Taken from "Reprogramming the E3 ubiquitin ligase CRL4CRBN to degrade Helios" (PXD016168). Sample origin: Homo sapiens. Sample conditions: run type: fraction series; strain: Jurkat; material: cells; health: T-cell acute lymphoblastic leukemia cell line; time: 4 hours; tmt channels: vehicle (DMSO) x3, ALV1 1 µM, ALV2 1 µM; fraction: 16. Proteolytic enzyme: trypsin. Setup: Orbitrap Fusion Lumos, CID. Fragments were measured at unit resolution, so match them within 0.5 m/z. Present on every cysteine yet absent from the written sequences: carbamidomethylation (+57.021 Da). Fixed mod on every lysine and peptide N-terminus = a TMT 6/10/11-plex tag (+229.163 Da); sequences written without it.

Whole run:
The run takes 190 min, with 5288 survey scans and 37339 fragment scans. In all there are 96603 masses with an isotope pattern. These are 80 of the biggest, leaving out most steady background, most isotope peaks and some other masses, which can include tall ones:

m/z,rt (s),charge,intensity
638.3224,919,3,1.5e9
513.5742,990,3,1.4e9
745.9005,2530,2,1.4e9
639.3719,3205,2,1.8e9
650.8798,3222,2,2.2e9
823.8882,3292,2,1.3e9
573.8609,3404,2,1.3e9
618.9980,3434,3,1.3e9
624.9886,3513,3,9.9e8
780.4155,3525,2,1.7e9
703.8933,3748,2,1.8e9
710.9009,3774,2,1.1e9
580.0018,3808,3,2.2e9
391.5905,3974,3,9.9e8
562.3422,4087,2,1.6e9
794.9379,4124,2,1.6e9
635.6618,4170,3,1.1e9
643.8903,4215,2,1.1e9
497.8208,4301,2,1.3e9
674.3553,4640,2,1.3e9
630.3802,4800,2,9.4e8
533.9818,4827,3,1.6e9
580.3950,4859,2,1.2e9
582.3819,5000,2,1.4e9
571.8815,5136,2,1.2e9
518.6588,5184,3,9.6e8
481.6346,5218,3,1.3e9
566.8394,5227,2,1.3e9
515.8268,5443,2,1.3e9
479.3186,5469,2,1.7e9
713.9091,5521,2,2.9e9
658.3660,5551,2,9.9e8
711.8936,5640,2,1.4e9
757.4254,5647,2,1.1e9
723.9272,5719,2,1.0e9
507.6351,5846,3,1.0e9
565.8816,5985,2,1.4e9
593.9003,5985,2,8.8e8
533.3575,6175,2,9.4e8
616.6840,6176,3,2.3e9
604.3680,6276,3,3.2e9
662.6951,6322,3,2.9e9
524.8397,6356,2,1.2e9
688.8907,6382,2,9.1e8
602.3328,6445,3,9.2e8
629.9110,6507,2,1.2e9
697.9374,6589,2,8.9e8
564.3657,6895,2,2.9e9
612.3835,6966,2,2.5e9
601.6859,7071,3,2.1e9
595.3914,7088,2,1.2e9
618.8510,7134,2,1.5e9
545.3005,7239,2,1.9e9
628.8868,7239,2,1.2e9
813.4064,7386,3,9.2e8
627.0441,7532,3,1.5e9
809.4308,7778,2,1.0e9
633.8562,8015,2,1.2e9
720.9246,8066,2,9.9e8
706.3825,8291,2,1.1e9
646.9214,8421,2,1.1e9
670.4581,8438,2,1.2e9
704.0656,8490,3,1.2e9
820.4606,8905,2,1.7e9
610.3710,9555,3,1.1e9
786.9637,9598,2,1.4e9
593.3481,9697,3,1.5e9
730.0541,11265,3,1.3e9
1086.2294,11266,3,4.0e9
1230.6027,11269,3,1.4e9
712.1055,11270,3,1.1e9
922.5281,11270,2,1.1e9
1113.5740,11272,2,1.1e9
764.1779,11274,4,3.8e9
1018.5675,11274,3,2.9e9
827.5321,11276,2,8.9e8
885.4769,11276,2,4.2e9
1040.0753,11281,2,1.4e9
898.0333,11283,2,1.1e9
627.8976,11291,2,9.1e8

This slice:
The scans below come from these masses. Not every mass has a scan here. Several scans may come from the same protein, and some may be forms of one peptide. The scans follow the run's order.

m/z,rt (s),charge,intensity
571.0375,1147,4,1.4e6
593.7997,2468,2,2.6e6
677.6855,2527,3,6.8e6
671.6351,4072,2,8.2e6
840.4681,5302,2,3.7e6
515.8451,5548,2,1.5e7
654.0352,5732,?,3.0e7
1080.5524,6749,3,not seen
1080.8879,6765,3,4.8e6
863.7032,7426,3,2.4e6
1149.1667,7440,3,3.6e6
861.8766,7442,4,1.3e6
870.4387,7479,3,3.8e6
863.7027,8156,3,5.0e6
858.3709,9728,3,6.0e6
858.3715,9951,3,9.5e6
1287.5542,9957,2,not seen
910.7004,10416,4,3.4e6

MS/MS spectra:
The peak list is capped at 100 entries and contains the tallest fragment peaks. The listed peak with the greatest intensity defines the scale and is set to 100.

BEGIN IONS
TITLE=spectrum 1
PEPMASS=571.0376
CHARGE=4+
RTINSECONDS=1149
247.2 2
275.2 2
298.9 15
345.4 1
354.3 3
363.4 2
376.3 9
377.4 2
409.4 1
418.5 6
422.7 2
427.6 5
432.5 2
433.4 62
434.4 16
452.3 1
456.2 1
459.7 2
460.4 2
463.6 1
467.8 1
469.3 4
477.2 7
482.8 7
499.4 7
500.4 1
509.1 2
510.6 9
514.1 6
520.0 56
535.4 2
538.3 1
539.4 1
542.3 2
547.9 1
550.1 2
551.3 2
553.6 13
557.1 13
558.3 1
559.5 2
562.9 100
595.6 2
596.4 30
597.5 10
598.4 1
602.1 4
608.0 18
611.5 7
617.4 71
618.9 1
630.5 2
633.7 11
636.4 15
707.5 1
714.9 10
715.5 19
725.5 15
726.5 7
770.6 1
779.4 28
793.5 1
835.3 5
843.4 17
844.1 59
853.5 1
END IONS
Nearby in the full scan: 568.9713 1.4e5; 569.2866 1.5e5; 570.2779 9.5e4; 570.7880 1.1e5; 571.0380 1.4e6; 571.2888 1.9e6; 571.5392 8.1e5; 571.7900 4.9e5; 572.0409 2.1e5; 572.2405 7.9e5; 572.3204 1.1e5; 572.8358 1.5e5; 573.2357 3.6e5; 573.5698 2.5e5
Possible identities:
* DHTGREPNEYQEYGK: 0.99
Protein: Zinc finger protein 627 (ZNF627, Q7L945)
Explained peaks: [(376.3, "y1"), (433.4, "y2"), (596.4, "y3"), (298.9, "y3^2+"), (725.5, "y4"), (363.4, "y4^2+"), (633.7, "b9^2+"), (714.9, "b10^2+"), (520.0, "b11^3+"), (843.4, "b12^2+"), (562.9, "b12^3+"), (617.4, "b13^3+"), (636.4, "b14^3+"), (779.4, "b11^2+ or b5-NH3"), (377.4, "y1 isotope"), (434.4, "y2 isotope"), (597.5, "y3 isotope"), (726.5, "y4 isotope")]

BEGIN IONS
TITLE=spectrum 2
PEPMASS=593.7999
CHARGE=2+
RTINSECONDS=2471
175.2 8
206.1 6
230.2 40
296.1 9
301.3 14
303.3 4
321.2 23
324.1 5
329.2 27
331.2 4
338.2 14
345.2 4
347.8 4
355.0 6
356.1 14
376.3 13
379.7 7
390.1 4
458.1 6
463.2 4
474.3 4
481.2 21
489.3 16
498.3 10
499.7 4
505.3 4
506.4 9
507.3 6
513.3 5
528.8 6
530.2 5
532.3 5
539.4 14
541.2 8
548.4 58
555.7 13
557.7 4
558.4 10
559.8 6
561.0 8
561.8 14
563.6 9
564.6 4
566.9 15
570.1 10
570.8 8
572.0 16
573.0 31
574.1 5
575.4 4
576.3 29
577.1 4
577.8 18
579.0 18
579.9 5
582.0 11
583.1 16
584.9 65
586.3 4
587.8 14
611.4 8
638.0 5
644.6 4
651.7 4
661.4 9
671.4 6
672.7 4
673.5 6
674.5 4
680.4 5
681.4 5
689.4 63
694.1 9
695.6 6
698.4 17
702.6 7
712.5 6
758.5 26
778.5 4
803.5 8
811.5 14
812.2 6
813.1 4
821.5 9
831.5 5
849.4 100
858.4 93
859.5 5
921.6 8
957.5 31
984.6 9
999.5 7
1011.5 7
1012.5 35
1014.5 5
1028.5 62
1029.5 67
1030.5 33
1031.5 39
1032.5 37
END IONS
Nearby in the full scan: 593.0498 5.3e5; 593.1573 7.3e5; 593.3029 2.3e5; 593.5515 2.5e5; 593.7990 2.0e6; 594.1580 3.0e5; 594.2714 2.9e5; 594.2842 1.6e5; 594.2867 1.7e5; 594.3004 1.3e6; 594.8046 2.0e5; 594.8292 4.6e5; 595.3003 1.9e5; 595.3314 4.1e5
Possible identities:
* VCSLCYR: 0.99
Protein: Pleckstrin homology domain-containing family F member 1 (PLEKHF1, Q96S99)
Explained peaks: [(175.2, "y1"), (338.2, "y2"), (498.3, "y3"), (611.4, "y4"), (698.4, "y5"), (858.4, "y6"), (329.2, "b1"), (489.3, "b2"), (576.3, "b3"), (689.4, "b4"), (849.4, "b5"), (1012.5, "b6"), (321.2, "y2-NH3"), (481.2, "y3-NH3"), (680.4, "y5-H2O"), (681.4, "y5-NH3"), (558.4, "b3-H2O"), (671.4, "b4-H2O"), (831.5, "b5-H2O"), (301.3, "a1"), (548.4, "a3"), (661.4, "a4"), (821.5, "a5"), (584.9, "p-H2O^2+"), (859.5, "y6 isotope")]

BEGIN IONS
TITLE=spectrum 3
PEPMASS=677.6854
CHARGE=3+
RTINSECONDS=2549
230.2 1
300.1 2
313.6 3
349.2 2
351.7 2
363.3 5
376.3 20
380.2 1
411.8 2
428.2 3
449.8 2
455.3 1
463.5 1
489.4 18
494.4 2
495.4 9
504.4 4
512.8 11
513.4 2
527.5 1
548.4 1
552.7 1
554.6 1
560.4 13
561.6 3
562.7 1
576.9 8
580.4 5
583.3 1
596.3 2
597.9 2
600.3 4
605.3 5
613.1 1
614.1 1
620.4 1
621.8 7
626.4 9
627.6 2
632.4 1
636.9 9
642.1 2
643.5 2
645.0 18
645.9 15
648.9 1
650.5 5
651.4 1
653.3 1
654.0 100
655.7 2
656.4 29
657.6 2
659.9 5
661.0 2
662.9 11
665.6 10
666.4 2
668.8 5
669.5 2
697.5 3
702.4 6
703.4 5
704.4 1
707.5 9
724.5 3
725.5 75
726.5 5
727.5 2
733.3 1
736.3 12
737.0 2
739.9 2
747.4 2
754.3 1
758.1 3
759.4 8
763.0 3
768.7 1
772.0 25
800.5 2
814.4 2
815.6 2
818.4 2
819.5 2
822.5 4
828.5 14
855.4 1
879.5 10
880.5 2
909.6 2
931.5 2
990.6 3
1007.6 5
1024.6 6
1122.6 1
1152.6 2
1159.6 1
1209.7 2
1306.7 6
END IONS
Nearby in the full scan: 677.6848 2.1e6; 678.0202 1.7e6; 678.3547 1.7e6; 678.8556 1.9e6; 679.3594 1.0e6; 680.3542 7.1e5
Possible identities:
* AGHMVPSDQGDM[Oxidation]ALK: 0.99
Protein: Retinoid-inducible serine carboxypeptidase (SCPEP1, Q9HB40)
Explained peaks: [(376.3, "y1"), (489.4, "y2"), (560.4, "y3"), (707.5, "y4"), (879.5, "y6"), (1007.6, "y7"), (1306.7, "y10"), (654.0, "y10^2+"), (495.4, "b3"), (626.4, "b4"), (725.5, "b5"), (363.3, "b5^2+"), (909.6, "b7"), (1024.6, "b8"), (512.8, "b8^2+"), (576.9, "b9^2+"), (662.9, "b11^2+"), (736.3, "b12^2+"), (772.0, "b13^2+"), (990.6, "y7-NH3"), (645.0, "y10-H2O^2+"), (763.0, "b13-H2O^2+"), (697.5, "a5"), (828.5, "b14^2+ or y13-H2O^2+"), (561.6, "y3 isotope"), (627.6, "b4 isotope"), (726.5, "b5 isotope"), (880.5, "y6 isotope")]

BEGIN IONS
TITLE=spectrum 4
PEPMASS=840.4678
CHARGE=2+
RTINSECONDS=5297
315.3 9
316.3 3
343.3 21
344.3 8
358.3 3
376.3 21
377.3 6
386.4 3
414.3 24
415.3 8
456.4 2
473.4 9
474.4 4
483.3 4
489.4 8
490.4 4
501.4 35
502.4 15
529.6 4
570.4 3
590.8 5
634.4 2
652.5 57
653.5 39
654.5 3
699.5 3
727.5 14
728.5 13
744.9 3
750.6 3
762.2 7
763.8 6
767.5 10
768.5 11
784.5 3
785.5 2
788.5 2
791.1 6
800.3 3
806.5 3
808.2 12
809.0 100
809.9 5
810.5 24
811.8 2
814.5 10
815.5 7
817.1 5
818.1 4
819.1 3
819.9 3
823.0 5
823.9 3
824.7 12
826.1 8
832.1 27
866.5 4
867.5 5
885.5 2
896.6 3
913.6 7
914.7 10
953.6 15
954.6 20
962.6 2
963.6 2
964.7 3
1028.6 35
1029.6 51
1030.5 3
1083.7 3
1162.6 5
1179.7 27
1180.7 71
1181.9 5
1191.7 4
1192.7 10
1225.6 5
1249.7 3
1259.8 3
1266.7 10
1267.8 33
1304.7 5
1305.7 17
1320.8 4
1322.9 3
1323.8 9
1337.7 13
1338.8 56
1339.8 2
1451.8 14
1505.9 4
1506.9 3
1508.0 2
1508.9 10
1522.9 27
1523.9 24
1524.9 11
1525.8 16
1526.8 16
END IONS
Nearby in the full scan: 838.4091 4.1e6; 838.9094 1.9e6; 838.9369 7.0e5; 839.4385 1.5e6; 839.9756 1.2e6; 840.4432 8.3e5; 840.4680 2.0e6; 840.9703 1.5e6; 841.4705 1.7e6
Possible identities:
* IASPEGQ[Deamidated]DYLK: 0.98
Protein: RNA-splicing ligase RtcB homolog (RTCB, Q9Y3I0)
Explained peaks: [(376.3, "y1"), (489.4, "y2"), (652.5, "y3"), (767.5, "y4"), (953.6, "y6"), (1179.7, "y8"), (1266.7, "y9"), (1337.7, "y10"), (343.3, "b1"), (414.3, "b2"), (501.4, "b3"), (727.5, "b5"), (784.5, "b6"), (913.6, "b7"), (1028.6, "b8"), (1191.7, "b9"), (1304.7, "b10"), (358.3, "y1-H2O"), (750.6, "y4-NH3"), (1162.6, "y8-NH3"), (1249.7, "y9-NH3"), (1320.8, "y10-NH3"), (483.3, "b3-H2O"), (315.3, "a1"), (386.4, "a2"), (473.4, "a3"), (570.4, "a4"), (699.5, "a5"), (885.5, "a7"), (377.3, "y1 isotope"), (415.3, "b2 isotope"), (502.4, "b3 isotope")]

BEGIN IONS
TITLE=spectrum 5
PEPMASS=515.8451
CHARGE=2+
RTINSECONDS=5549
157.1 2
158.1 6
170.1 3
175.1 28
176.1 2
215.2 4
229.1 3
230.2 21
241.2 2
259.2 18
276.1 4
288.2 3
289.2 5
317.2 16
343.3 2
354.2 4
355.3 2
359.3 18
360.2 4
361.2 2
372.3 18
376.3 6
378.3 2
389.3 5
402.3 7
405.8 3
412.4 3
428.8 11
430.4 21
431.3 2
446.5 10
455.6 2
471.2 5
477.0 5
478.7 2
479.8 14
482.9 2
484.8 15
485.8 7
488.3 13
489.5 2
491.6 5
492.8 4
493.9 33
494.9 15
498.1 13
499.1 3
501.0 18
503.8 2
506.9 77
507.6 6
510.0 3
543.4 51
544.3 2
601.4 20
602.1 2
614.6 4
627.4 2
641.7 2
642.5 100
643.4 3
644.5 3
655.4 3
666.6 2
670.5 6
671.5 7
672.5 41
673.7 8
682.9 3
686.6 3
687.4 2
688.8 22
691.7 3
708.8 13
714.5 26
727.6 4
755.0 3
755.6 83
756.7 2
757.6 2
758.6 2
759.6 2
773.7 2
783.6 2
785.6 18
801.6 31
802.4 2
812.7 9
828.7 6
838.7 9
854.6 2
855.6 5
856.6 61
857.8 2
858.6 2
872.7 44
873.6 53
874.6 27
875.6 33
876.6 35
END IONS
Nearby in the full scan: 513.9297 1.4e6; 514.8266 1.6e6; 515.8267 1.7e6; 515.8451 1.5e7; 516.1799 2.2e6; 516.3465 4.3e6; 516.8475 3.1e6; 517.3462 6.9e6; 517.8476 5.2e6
Possible identities:
* SLLVLTR: 0.99
Protein: Mdm2-binding protein (MTBP, Q96DY7)
Explained peaks: [(175.1, "y1"), (276.1, "y2"), (389.3, "y3"), (488.3, "y4"), (601.4, "y5"), (714.5, "y6"), (317.2, "b1"), (430.4, "b2"), (543.4, "b3"), (642.5, "b4"), (755.6, "b5"), (856.6, "b6"), (157.1, "y1-H2O"), (259.2, "y2-NH3"), (372.3, "y3-NH3"), (412.4, "b2-H2O"), (838.7, "b6-H2O"), (289.2, "a1"), (402.3, "a2"), (727.6, "a5"), (828.7, "a6"), (506.9, "p-H2O^2+"), (431.3, "b2 isotope"), (544.3, "b3 isotope"), (643.4, "b4 isotope"), (756.7, "b5 isotope"), (857.8, "b6 isotope")]

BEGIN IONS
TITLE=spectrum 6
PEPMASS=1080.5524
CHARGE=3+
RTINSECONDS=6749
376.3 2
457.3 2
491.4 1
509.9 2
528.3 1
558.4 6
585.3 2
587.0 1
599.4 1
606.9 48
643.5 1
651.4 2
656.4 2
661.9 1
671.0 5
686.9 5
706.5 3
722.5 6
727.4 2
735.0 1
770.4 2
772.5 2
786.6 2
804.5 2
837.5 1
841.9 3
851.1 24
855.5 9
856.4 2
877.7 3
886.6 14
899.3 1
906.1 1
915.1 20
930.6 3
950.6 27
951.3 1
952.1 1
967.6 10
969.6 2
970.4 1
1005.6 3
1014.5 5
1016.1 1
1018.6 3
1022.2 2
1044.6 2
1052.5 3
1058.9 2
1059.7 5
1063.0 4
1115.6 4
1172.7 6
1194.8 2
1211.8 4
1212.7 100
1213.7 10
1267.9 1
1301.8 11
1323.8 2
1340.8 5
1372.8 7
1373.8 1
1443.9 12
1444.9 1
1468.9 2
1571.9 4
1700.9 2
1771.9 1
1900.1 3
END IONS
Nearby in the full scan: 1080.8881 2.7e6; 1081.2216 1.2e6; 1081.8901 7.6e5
Possible identities:
* QATLESAELEAAQEAGAQPPPSQSQDK: 0.99
Protein: Threonine--tRNA ligase 2, cytoplasmic (TARS3, A2RTX5)
Explained peaks: [(491.4, "y2"), (706.5, "y4"), (1018.6, "y7"), (1115.6, "y8"), (558.4, "y8^2+"), (1212.7, "y9"), (606.9, "y9^2+"), (1340.8, "y10"), (671.0, "y10^2+"), (1468.9, "y12"), (643.5, "b4"), (772.5, "b5"), (930.6, "b7"), (1059.7, "b8"), (1172.7, "b9"), (1301.8, "b10"), (1372.8, "b11"), (686.9, "b11^2+"), (1443.9, "b12"), (722.5, "b12^2+"), (1571.9, "b13"), (786.6, "b13^2+"), (1700.9, "b14"), (851.1, "b14^2+"), (886.6, "b15^2+"), (915.1, "b16^2+"), (1900.1, "b17"), (950.6, "b17^2+"), (1014.5, "b18^2+"), (1063.0, "b19^2+"), (877.7, "b15-H2O^2+"), (1005.6, "b18-H2O^2+"), (1213.7, "y9 isotope"), (1373.8, "b11 isotope"), (1444.9, "b12 isotope")]

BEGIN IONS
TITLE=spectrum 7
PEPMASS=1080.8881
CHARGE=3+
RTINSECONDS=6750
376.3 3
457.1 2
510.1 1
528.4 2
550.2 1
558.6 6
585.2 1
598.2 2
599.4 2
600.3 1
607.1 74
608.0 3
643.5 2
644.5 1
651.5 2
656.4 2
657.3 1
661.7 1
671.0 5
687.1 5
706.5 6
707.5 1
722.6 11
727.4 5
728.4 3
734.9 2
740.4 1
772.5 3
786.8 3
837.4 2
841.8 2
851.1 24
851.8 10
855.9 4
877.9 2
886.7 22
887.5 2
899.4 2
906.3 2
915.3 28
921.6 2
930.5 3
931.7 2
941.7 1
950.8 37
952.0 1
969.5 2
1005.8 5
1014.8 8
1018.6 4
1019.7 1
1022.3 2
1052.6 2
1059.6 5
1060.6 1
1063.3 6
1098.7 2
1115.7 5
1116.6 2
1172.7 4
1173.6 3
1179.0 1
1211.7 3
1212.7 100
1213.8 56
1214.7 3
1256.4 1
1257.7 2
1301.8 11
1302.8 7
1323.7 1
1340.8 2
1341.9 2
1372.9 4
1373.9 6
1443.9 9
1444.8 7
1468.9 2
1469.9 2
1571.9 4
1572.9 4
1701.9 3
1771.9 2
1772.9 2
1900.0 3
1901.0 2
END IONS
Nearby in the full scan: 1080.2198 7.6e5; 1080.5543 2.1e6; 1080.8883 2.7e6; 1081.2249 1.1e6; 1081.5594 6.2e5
Possible identities:
* QATLESAELEAAQEAGAQPPPSQSQDK picked at isotope +1: 0.95
Protein: Threonine--tRNA ligase 2, cytoplasmic (TARS3, A2RTX5)
Explained peaks: [(376.3, "y1"), (706.5, "y4"), (1018.6, "y7"), (1115.7, "y8"), (558.6, "y8^2+"), (1212.7, "y9"), (607.1, "y9^2+"), (1340.8, "y10"), (671.0, "y10^2+"), (1468.9, "y12"), (643.5, "b4"), (772.5, "b5"), (930.5, "b7"), (1059.6, "b8"), (1172.7, "b9"), (1301.8, "b10"), (1372.9, "b11"), (1443.9, "b12"), (722.6, "b12^2+"), (1571.9, "b13"), (851.1, "b14^2+"), (1771.9, "b15"), (886.7, "b15^2+"), (915.3, "b16^2+"), (1900.0, "b17"), (950.8, "b17^2+"), (1063.3, "b19^2+"), (707.5, "y4 isotope"), (931.7, "b7 isotope"), (1019.7, "y7 isotope"), (1060.6, "b8 isotope"), (1116.6, "y8 isotope"), (1173.6, "b9 isotope"), (1213.8, "y9 isotope"), (1302.8, "b10 isotope"), (1341.9, "y10 isotope"), (1444.8, "b12 isotope"), (1469.9, "y12 isotope"), (1572.9, "b13 isotope"), (1772.9, "b15 isotope"), (1901.0, "b17 isotope")]

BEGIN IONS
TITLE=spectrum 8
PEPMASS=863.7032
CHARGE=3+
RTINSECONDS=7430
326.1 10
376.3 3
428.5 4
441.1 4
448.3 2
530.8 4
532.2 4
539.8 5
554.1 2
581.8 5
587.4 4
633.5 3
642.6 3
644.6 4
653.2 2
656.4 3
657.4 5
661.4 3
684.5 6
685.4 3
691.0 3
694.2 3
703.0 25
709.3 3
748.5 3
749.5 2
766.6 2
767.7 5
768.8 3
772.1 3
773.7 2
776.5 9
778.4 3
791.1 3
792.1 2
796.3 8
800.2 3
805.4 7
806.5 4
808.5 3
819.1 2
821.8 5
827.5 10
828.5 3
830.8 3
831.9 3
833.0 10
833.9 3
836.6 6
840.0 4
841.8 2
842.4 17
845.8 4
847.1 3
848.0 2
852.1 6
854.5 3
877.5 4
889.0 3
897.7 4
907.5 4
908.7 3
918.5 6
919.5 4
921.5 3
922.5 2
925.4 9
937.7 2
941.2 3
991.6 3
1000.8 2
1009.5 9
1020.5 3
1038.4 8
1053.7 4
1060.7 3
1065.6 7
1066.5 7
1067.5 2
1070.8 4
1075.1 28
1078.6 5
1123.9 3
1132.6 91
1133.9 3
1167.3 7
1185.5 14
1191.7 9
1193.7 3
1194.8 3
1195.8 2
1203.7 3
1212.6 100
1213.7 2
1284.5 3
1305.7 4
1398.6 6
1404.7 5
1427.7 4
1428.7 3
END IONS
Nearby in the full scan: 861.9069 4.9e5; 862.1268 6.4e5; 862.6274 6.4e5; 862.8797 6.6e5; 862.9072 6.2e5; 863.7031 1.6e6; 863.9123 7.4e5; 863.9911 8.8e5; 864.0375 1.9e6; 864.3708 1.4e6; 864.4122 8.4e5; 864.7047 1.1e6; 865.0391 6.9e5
Possible identities:
* GWSTSENSLNVM[Oxidation]LESHMDCM[Oxidation]: 0.99
Protein: Histone chaperone ASF1A (ASF1A, Q9Y294)
Explained peaks: [(326.1, "y2"), (441.1, "y3"), (709.3, "y5"), (796.3, "y6"), (925.4, "y7"), (1038.4, "y8"), (1185.5, "y9"), (1284.5, "y10"), (1398.6, "y11"), (921.5, "y15^2+"), (661.4, "b4"), (748.5, "b5"), (877.5, "b6"), (991.6, "b7"), (1078.6, "b8"), (1191.7, "b9"), (1305.7, "b10"), (1404.7, "b11"), (703.0, "b11^2+"), (776.5, "b12^2+"), (833.0, "b13^2+"), (1009.5, "b16^2+"), (1075.1, "b17^2+"), (1132.6, "b18^2+"), (1212.6, "b19^2+"), (1020.5, "y8-H2O")]

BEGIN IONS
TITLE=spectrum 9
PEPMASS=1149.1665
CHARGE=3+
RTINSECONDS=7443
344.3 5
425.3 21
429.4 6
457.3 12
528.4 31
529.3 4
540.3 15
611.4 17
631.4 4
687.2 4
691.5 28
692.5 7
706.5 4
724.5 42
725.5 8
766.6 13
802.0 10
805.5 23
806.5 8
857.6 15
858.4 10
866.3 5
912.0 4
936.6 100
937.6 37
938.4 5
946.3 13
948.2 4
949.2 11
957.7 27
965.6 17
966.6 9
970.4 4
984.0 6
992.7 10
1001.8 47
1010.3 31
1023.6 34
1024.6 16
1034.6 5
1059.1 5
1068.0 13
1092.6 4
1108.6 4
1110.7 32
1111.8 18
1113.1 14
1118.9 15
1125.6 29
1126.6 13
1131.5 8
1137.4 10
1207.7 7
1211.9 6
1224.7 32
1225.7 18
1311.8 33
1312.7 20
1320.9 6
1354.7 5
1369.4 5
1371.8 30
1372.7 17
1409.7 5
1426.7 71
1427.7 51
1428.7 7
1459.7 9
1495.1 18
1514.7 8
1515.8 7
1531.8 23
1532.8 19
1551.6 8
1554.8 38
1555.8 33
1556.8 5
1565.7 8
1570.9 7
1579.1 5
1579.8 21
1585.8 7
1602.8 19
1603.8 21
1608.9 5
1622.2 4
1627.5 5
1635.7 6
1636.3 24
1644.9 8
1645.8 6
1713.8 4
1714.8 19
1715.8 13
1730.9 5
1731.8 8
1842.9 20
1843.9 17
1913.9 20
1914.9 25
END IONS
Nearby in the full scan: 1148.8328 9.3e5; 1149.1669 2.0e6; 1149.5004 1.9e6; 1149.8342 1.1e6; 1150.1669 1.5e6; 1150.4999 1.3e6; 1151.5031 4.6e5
Possible identities:
* NIAYNCCWDQCQ[Deamidated]ACFNSSPDLADHIR: 0.40
* NIAYNCCWDQCQACFNSSPDLADHIR picked at isotope +1: 0.20
* NIAYNCCWDQ[Deamidated]CQACFNSSPDLADHIR: 0.20
* NIAYNCCWDQCQACFN[Deamidated]SSPDLADHIR: 0.10
The extra dalton could be deamidation or an isotope peak.
Protein: Zinc finger protein AEBP2 (AEBP2, Q6ZN18)
Explained peaks, taking the likeliest candidate: [(425.3, "y3"), (540.3, "y4"), (611.4, "y5"), (724.5, "y6"), (936.6, "y8"), (1023.6, "y9"), (1110.7, "y10"), (1224.7, "y11"), (1371.8, "y12"), (1531.8, "y13"), (766.6, "y13^2+"), (1602.8, "y14"), (802.0, "y14^2+"), (1731.8, "y15"), (946.3, "y16^2+"), (631.4, "y16^3+"), (1010.3, "y17^2+"), (1068.0, "y18^2+"), (1459.7, "y23^2+"), (1495.1, "y24^2+"), (1551.6, "y25^2+"), (344.3, "b1"), (457.3, "b2"), (528.4, "b3"), (691.5, "b4"), (805.5, "b5"), (965.6, "b6"), (1125.6, "b7"), (1311.8, "b8"), (1426.7, "b9"), (1554.8, "b10"), (1714.8, "b11"), (1579.8, "b24^2+"), (1636.3, "b25^2+"), (706.5, "y6-H2O"), (1092.6, "y10-H2O"), (1207.7, "y11-NH3"), (1354.7, "y12-NH3"), (1514.7, "y13-NH3"), (1585.8, "y14-NH3"), (1713.8, "y15-H2O"), (857.6, "y15-H2O^2+"), (1059.1, "y18-H2O^2+"), (1108.6, "b7-NH3"), (949.2, "b13-H2O^2+"), (1570.9, "b24-H2O^2+"), (429.4, "a2"), (529.3, "b3 isotope"), (692.5, "b4 isotope"), (725.5, "y6 isotope"), (806.5, "b5 isotope"), (937.6, "y8 isotope"), (966.6, "b6 isotope"), (1024.6, "y9 isotope"), (1126.6, "b7 isotope"), (1225.7, "y11 isotope"), (1312.7, "b8 isotope"), (1372.7, "y12 isotope"), (1427.7, "b9 isotope"), (1515.8, "y13-NH3 isotope"), (1532.8, "y13 isotope"), (1555.8, "b10 isotope"), (1603.8, "y14 isotope"), (1715.8, "b11 isotope")]

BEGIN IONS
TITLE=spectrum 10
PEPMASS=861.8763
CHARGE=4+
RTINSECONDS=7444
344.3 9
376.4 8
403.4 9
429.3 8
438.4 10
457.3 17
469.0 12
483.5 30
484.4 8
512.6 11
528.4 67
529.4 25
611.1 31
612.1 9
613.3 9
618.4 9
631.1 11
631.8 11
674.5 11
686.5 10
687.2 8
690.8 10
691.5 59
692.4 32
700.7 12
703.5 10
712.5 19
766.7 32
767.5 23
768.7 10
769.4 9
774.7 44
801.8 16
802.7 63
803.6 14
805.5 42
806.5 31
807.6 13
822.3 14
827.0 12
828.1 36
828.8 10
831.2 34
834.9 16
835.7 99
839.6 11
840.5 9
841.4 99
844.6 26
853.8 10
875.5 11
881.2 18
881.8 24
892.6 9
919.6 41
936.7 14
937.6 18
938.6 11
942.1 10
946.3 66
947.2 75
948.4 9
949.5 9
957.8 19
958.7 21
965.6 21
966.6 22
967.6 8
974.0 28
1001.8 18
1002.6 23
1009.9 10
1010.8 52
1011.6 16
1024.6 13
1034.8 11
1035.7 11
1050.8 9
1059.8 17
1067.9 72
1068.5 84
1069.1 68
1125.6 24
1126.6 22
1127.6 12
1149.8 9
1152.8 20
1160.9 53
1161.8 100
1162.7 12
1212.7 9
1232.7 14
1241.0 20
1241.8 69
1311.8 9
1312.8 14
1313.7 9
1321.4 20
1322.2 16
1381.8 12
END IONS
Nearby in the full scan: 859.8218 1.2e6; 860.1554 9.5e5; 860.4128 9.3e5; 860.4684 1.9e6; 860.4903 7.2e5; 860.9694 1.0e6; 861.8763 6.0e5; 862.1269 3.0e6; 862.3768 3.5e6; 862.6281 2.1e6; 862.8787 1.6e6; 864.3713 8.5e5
Possible identities:
* NIAYNCCWDQCQACFNSSPDLADHIR: 0.99
Protein: Zinc finger protein AEBP2 (AEBP2, Q6ZN18)
Explained peaks: [(611.1, "y5"), (839.6, "y7"), (936.7, "y8"), (766.7, "y13^2+"), (946.3, "y16^2+"), (1067.9, "y18^2+"), (1160.9, "y19^2+"), (344.3, "b1"), (457.3, "b2"), (528.4, "b3"), (691.5, "b4"), (805.5, "b5"), (965.6, "b6"), (1125.6, "b7"), (429.3, "a2"), (1311.8, "b8 or y21-H2O^2+"), (529.4, "b3 isotope"), (612.1, "y5 isotope"), (692.4, "b4 isotope")]

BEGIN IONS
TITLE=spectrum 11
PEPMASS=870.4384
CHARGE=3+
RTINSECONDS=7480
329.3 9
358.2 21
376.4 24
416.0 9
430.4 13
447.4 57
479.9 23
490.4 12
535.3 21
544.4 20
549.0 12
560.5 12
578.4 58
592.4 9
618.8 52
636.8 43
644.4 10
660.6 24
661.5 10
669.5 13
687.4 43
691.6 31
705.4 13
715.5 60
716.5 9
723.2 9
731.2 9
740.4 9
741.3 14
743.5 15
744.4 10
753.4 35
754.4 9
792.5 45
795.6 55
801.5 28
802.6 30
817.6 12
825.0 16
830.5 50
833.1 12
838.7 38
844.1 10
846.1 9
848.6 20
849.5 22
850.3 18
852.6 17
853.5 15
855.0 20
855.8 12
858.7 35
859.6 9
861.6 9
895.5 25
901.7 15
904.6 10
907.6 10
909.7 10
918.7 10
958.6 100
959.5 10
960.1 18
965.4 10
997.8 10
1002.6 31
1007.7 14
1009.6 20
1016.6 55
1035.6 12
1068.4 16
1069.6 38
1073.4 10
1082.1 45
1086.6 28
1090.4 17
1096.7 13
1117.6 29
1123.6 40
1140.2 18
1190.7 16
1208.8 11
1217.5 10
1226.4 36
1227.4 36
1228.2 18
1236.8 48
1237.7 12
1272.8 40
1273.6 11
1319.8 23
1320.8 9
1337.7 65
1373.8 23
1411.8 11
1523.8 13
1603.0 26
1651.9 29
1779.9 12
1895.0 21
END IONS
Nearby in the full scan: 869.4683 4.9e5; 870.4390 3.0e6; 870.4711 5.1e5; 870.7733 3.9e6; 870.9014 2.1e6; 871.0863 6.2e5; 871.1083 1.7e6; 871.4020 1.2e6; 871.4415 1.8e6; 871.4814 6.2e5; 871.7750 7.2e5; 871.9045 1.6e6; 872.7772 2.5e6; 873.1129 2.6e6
Possible identities:
* TVNFTGCNLTWQGADHMAK: 0.99
Protein: Centrosomal protein of 78 kDa (CEP78, Q5JTW2)
Explained peaks: [(376.4, "y1"), (447.4, "y2"), (578.4, "y3"), (715.5, "y4"), (830.5, "y5"), (416.0, "y5^2+"), (901.7, "y6"), (958.6, "y7"), (479.9, "y7^2+"), (1086.6, "y8"), (1272.8, "y9"), (636.8, "y9^2+"), (1373.8, "y10"), (687.4, "y10^2+"), (909.7, "y14^2+"), (960.1, "y15^2+"), (1140.2, "y18^2+"), (430.4, "b2"), (544.4, "b3"), (691.6, "b4"), (792.5, "b5"), (849.5, "b6"), (1009.6, "b7"), (1123.6, "b8"), (1236.8, "b9"), (618.8, "b9^2+"), (1337.7, "b10"), (669.5, "b10^2+"), (1523.8, "b11"), (1651.9, "b12"), (855.0, "b13^2+"), (1779.9, "b14"), (1895.0, "b15"), (1016.6, "b16^2+"), (1082.1, "b17^2+"), (1117.6, "b18^2+"), (1069.6, "y8-NH3"), (660.6, "b10-H2O^2+"), (753.4, "b11-H2O^2+"), (817.6, "b12-H2O^2+"), (846.1, "b13-H2O^2+"), (1007.7, "b16-H2O^2+"), (716.5, "y4 isotope"), (959.5, "y7 isotope"), (1237.7, "b9 isotope"), (1273.6, "y9 isotope")]

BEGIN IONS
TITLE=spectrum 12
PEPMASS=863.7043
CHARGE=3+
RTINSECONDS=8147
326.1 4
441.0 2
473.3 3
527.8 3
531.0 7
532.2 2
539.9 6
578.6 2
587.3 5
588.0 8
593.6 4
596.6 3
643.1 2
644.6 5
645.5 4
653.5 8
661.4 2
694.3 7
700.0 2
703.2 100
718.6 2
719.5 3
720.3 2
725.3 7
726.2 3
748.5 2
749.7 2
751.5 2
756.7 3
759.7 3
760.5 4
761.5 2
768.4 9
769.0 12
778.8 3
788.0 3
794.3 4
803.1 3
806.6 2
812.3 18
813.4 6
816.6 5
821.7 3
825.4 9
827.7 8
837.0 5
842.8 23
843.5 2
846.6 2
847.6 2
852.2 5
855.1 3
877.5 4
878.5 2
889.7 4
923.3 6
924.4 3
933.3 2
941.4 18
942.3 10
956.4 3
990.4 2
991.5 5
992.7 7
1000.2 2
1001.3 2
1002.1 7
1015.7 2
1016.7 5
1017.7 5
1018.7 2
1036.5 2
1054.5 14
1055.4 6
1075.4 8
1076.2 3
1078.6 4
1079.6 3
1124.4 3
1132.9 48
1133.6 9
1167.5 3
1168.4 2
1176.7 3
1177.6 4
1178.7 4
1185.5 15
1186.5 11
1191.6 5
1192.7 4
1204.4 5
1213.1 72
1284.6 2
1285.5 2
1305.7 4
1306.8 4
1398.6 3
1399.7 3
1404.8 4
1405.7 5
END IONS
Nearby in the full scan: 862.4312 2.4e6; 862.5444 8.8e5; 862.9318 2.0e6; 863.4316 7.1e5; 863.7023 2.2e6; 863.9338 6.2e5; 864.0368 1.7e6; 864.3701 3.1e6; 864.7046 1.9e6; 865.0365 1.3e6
Same precursor as scan 8, but 12 min later. A modification may sit on another residue here, which would move the fragments between the two sites. Recurring here: that scan's b10, b11, b11^2+, b18^2+, y2, y9, y10 and y11.
Possible identities:
* GWSTSENSLNVMLESHM[Oxidation]DCM[Oxidation]: 0.99
Protein: Histone chaperone ASF1A (ASF1A, Q9Y294)
Explained peaks: [(326.1, "y2"), (725.3, "y5"), (812.3, "y6"), (941.4, "y7"), (1054.5, "y8"), (1185.5, "y9"), (1284.6, "y10"), (1398.6, "y11"), (700.0, "y11^2+"), (473.3, "b2"), (661.4, "b4"), (748.5, "b5"), (877.5, "b6"), (991.5, "b7"), (1078.6, "b8"), (1191.6, "b9"), (1305.7, "b10"), (1404.8, "b11"), (703.2, "b11^2+"), (768.4, "b12^2+"), (1132.9, "b18^2+"), (794.3, "y6-H2O"), (1167.5, "y9-H2O"), (726.2, "y5 isotope"), (813.4, "y6 isotope"), (878.5, "b6 isotope"), (942.3, "y7 isotope"), (1055.4, "y8 isotope"), (1079.6, "b8 isotope"), (1168.4, "y9-H2O isotope"), (1186.5, "y9 isotope"), (1192.7, "b9 isotope"), (1285.5, "y10 isotope"), (1306.8, "b10 isotope"), (1399.7, "y11 isotope"), (1405.7, "b11 isotope")]

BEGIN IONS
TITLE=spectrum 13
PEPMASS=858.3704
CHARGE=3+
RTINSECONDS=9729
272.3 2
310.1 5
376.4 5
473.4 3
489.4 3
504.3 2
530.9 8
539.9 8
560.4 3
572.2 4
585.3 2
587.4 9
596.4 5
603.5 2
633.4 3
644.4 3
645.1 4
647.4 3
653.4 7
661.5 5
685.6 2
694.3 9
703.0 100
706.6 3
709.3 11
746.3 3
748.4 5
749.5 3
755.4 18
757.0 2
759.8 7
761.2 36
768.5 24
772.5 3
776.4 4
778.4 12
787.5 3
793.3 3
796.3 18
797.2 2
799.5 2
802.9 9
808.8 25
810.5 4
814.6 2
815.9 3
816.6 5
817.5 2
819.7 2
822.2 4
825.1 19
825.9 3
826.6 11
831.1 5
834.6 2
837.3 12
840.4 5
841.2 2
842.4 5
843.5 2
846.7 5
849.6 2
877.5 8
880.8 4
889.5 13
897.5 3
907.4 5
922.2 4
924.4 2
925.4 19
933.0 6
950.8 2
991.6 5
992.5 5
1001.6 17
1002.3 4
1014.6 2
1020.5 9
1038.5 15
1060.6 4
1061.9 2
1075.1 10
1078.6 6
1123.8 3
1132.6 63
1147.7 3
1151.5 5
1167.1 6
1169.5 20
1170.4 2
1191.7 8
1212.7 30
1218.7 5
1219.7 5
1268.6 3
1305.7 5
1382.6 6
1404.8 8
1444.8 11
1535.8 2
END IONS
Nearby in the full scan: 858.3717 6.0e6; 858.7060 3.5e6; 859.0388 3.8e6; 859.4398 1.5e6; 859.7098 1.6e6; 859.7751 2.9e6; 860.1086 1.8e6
Relative to scan 8, this peptide measures about 16.00 Da lighter. The peaks in common include that scan's b11^2+, b17^2+, b18^2+, b19^2+, y5, y6, y7 and y8. Shifted by that mass, divided by the ion's charge: that scan's b12^2+ to 768.5, b13^2+ to 825.1, b16^2+ to 1001.6, y2 to 310.1, y9 to 1169.5.
Possible identities:
* GWSTSENSLNVMLESHM[Oxidation]DCM: 0.99
Protein: Histone chaperone ASF1A (ASF1A, Q9Y294)
Explained peaks: [(310.1, "y2"), (572.2, "y4"), (709.3, "y5"), (796.3, "y6"), (925.4, "y7"), (1038.5, "y8"), (1169.5, "y9"), (1268.6, "y10"), (1382.6, "y11"), (473.4, "b2"), (560.4, "b3"), (661.5, "b4"), (877.5, "b6"), (991.6, "b7"), (1078.6, "b8"), (1191.7, "b9"), (1305.7, "b10"), (653.4, "b10^2+"), (1404.8, "b11"), (703.0, "b11^2+"), (1535.8, "b12"), (768.5, "b12^2+"), (825.1, "b13^2+"), (889.5, "b14^2+"), (933.0, "b15^2+"), (1001.6, "b16^2+"), (1075.1, "b17^2+"), (1132.6, "b18^2+"), (1212.7, "b19^2+"), (907.4, "y7-H2O"), (1020.5, "y8-H2O"), (1151.5, "y9-H2O"), (1060.6, "b8-H2O"), (797.2, "y6 isotope"), (1170.4, "y9 isotope")]

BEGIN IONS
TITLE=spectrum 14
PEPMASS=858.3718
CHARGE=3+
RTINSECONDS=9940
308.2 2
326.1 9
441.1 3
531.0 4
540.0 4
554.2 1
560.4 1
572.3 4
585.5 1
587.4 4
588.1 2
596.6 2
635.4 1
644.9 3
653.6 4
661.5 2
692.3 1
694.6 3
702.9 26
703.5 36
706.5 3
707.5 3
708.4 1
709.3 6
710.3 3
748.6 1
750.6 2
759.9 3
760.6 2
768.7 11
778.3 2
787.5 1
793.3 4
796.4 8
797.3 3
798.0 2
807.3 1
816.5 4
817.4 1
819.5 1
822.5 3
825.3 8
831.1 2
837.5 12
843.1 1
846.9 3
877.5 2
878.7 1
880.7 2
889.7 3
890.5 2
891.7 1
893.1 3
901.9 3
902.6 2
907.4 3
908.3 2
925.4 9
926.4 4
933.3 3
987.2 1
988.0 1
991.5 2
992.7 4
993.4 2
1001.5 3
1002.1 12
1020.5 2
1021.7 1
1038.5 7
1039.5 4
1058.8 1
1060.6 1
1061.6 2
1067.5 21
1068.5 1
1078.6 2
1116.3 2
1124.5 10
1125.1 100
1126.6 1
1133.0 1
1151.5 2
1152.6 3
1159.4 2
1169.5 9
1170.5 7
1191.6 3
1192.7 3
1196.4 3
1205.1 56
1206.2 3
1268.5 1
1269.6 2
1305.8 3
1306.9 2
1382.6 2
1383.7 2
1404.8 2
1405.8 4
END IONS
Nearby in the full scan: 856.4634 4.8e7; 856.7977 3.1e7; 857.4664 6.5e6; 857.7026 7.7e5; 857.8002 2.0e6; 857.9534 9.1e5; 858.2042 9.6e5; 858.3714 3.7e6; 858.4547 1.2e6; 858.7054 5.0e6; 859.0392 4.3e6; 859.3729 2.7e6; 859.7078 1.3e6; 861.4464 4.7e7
Same precursor as scan 13, but 4 min later. A modification may sit on another residue here, which would move the fragments between the two sites. Recurring here: scan 13's y4, y5, y6, y7, y8, y9, y10 and y11.
Possible identities:
* GWSTSENSLNVMLESHMDCM[Oxidation]: 0.99
Protein: Histone chaperone ASF1A (ASF1A, Q9Y294)
Explained peaks: [(326.1, "y2"), (441.1, "y3"), (572.3, "y4"), (709.3, "y5"), (796.4, "y6"), (925.4, "y7"), (1038.5, "y8"), (1169.5, "y9"), (1268.5, "y10"), (1382.6, "y11"), (661.5, "b4"), (877.5, "b6"), (1191.6, "b9"), (1305.8, "b10"), (1404.8, "b11"), (702.9, "b11^2+"), (768.7, "b12^2+"), (889.7, "b14^2+"), (1067.5, "b17^2+"), (1124.5, "b18^2+"), (308.2, "y2-H2O"), (778.3, "y6-H2O"), (907.4, "y7-H2O"), (1020.5, "y8-H2O"), (1151.5, "y9-H2O"), (710.3, "y5 isotope"), (797.3, "y6 isotope"), (878.7, "b6 isotope"), (908.3, "y7-H2O isotope"), (926.4, "y7 isotope"), (1021.7, "y8-H2O isotope"), (1039.5, "y8 isotope"), (1170.5, "y9 isotope"), (1306.9, "b10 isotope"), (1383.7, "y11 isotope")]

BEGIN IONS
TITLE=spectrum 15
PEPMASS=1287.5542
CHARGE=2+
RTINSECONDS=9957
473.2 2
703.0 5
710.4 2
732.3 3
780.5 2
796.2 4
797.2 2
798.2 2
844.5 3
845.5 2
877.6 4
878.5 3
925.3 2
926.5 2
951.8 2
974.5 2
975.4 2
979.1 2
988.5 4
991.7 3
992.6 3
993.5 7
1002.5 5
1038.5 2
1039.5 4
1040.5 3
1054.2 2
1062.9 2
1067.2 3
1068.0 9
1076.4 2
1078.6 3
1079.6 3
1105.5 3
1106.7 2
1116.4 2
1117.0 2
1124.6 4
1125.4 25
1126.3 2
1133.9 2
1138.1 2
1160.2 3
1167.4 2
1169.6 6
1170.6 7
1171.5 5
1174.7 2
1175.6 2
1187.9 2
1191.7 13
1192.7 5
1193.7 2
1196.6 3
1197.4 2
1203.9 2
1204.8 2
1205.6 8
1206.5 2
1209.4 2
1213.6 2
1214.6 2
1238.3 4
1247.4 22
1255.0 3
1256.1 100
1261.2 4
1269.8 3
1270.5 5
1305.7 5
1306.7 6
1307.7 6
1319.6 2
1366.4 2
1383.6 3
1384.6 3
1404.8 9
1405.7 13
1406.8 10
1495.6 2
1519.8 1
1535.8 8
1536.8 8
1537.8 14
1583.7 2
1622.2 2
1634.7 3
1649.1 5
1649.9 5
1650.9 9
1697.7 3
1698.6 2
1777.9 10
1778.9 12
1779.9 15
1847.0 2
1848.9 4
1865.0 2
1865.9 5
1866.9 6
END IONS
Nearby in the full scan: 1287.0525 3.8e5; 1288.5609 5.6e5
Possible identities:
* GWSTSENSLNVMLESHMDCM[Oxidation] picked at isotope +1: 0.70
* GWSTSENSLNVMLESHM[Oxidation]DCM picked at isotope +1: 0.15
The fragments leave the site open.
Protein: Histone chaperone ASF1A (ASF1A, Q9Y294)
Explained peaks, taking the likeliest candidate: [(796.2, "y6"), (925.3, "y7"), (1038.5, "y8"), (877.6, "b6"), (991.7, "b7"), (1078.6, "b8"), (1191.7, "b9"), (1305.7, "b10"), (1404.8, "b11"), (1535.8, "b12"), (1777.9, "b14"), (1865.0, "b15"), (974.5, "b7-NH3"), (1174.7, "b9-NH3"), (1847.0, "b15-H2O"), (797.2, "y6 isotope"), (878.5, "b6 isotope"), (975.4, "b7-NH3 isotope"), (1192.7, "b9 isotope"), (1536.8, "b12 isotope"), (1778.9, "b14 isotope")]

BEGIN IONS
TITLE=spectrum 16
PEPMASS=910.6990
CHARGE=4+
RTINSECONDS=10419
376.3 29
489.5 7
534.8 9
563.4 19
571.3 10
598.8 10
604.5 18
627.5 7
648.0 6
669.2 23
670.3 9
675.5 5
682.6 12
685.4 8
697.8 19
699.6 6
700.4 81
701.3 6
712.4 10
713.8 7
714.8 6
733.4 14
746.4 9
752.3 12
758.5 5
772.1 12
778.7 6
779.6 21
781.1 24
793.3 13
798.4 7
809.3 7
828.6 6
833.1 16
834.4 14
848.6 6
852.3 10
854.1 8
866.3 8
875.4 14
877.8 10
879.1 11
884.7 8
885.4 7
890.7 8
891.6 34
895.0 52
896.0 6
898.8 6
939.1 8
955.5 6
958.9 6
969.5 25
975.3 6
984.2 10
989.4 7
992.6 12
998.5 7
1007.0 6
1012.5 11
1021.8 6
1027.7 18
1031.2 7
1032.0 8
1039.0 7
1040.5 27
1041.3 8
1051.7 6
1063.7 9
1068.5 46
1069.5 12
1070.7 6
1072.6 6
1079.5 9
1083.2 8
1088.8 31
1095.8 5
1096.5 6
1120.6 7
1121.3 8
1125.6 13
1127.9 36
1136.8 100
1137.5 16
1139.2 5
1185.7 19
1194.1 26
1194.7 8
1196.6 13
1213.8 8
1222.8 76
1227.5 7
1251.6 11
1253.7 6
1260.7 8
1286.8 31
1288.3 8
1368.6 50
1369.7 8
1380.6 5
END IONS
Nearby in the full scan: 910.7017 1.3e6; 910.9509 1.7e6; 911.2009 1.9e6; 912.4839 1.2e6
Possible identities:
* DPEEPGDVGAGDPNSDQGLPVLMTQGTEDLK: 0.99
Protein: R3H and coiled-coil domain-containing protein 1 (R3HCC1, Q9Y3T6)
Explained peaks: [(376.3, "y1"), (489.5, "y2"), (604.5, "y3"), (733.4, "y4"), (891.6, "y6"), (1120.6, "y8"), (1251.6, "y9"), (781.1, "y12^2+"), (1031.2, "y17^2+"), (1136.8, "y19^2+"), (1194.1, "y20^2+"), (1222.8, "y21^2+"), (1286.8, "y23^2+"), (571.3, "b3"), (700.4, "b4"), (969.5, "b7"), (1068.5, "b8"), (1125.6, "b9"), (1196.6, "b10"), (1253.7, "b11"), (1368.6, "b12"), (955.5, "b17^2+"), (984.2, "b18^2+"), (1040.5, "b19^2+"), (1260.7, "b23^2+"), (1213.8, "y21-H2O^2+"), (701.3, "b4 isotope"), (1069.5, "b8 isotope"), (1369.7, "b12 isotope")]

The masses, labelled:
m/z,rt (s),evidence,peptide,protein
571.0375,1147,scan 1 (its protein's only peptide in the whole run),DHTGREPNEYQEYGK,ZNF627 (rests on one peptide)
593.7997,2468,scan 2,VCSLCYR,PLEKHF1
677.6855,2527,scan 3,AGHMVPSDQGDM[Oxidation]ALK,SCPEP1
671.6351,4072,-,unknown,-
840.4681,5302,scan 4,IASPEGQ[Deamidated]DYLK,RTCB
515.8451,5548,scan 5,SLLVLTR,MTBP
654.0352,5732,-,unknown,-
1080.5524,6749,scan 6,QATLESAELEAAQEAGAQPPPSQSQDK,TARS3
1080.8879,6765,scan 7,QATLESAELEAAQEAGAQPPPSQSQDK picked at isotope +1,TARS3
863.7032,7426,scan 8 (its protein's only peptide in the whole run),GWSTSENSLNVM[Oxidation]LESHMDCM[Oxidation],ASF1A (rests on one peptide)
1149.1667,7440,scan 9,NIAYNCCWDQCQ[Deamidated]ACFNSSPDLADHIR (uncertain),AEBP2
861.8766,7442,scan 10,NIAYNCCWDQCQACFNSSPDLADHIR,AEBP2
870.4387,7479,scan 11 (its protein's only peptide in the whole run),TVNFTGCNLTWQGADHMAK,CEP78 (rests on one peptide)
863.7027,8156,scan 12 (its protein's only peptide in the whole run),GWSTSENSLNVMLESHM[Oxidation]DCM[Oxidation],ASF1A (rests on one peptide)
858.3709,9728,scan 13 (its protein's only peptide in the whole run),GWSTSENSLNVMLESHM[Oxidation]DCM,ASF1A (rests on one peptide)
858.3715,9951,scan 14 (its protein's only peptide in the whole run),GWSTSENSLNVMLESHMDCM[Oxidation],ASF1A (rests on one peptide)
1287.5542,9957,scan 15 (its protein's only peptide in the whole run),GWSTSENSLNVMLESHMDCM[Oxidation] picked at isotope +1 (site uncertain),ASF1A (rests on one peptide)
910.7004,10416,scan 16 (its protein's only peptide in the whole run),DPEEPGDVGAGDPNSDQGLPVLMTQGTEDLK,R3HCC1 (rests on one peptide)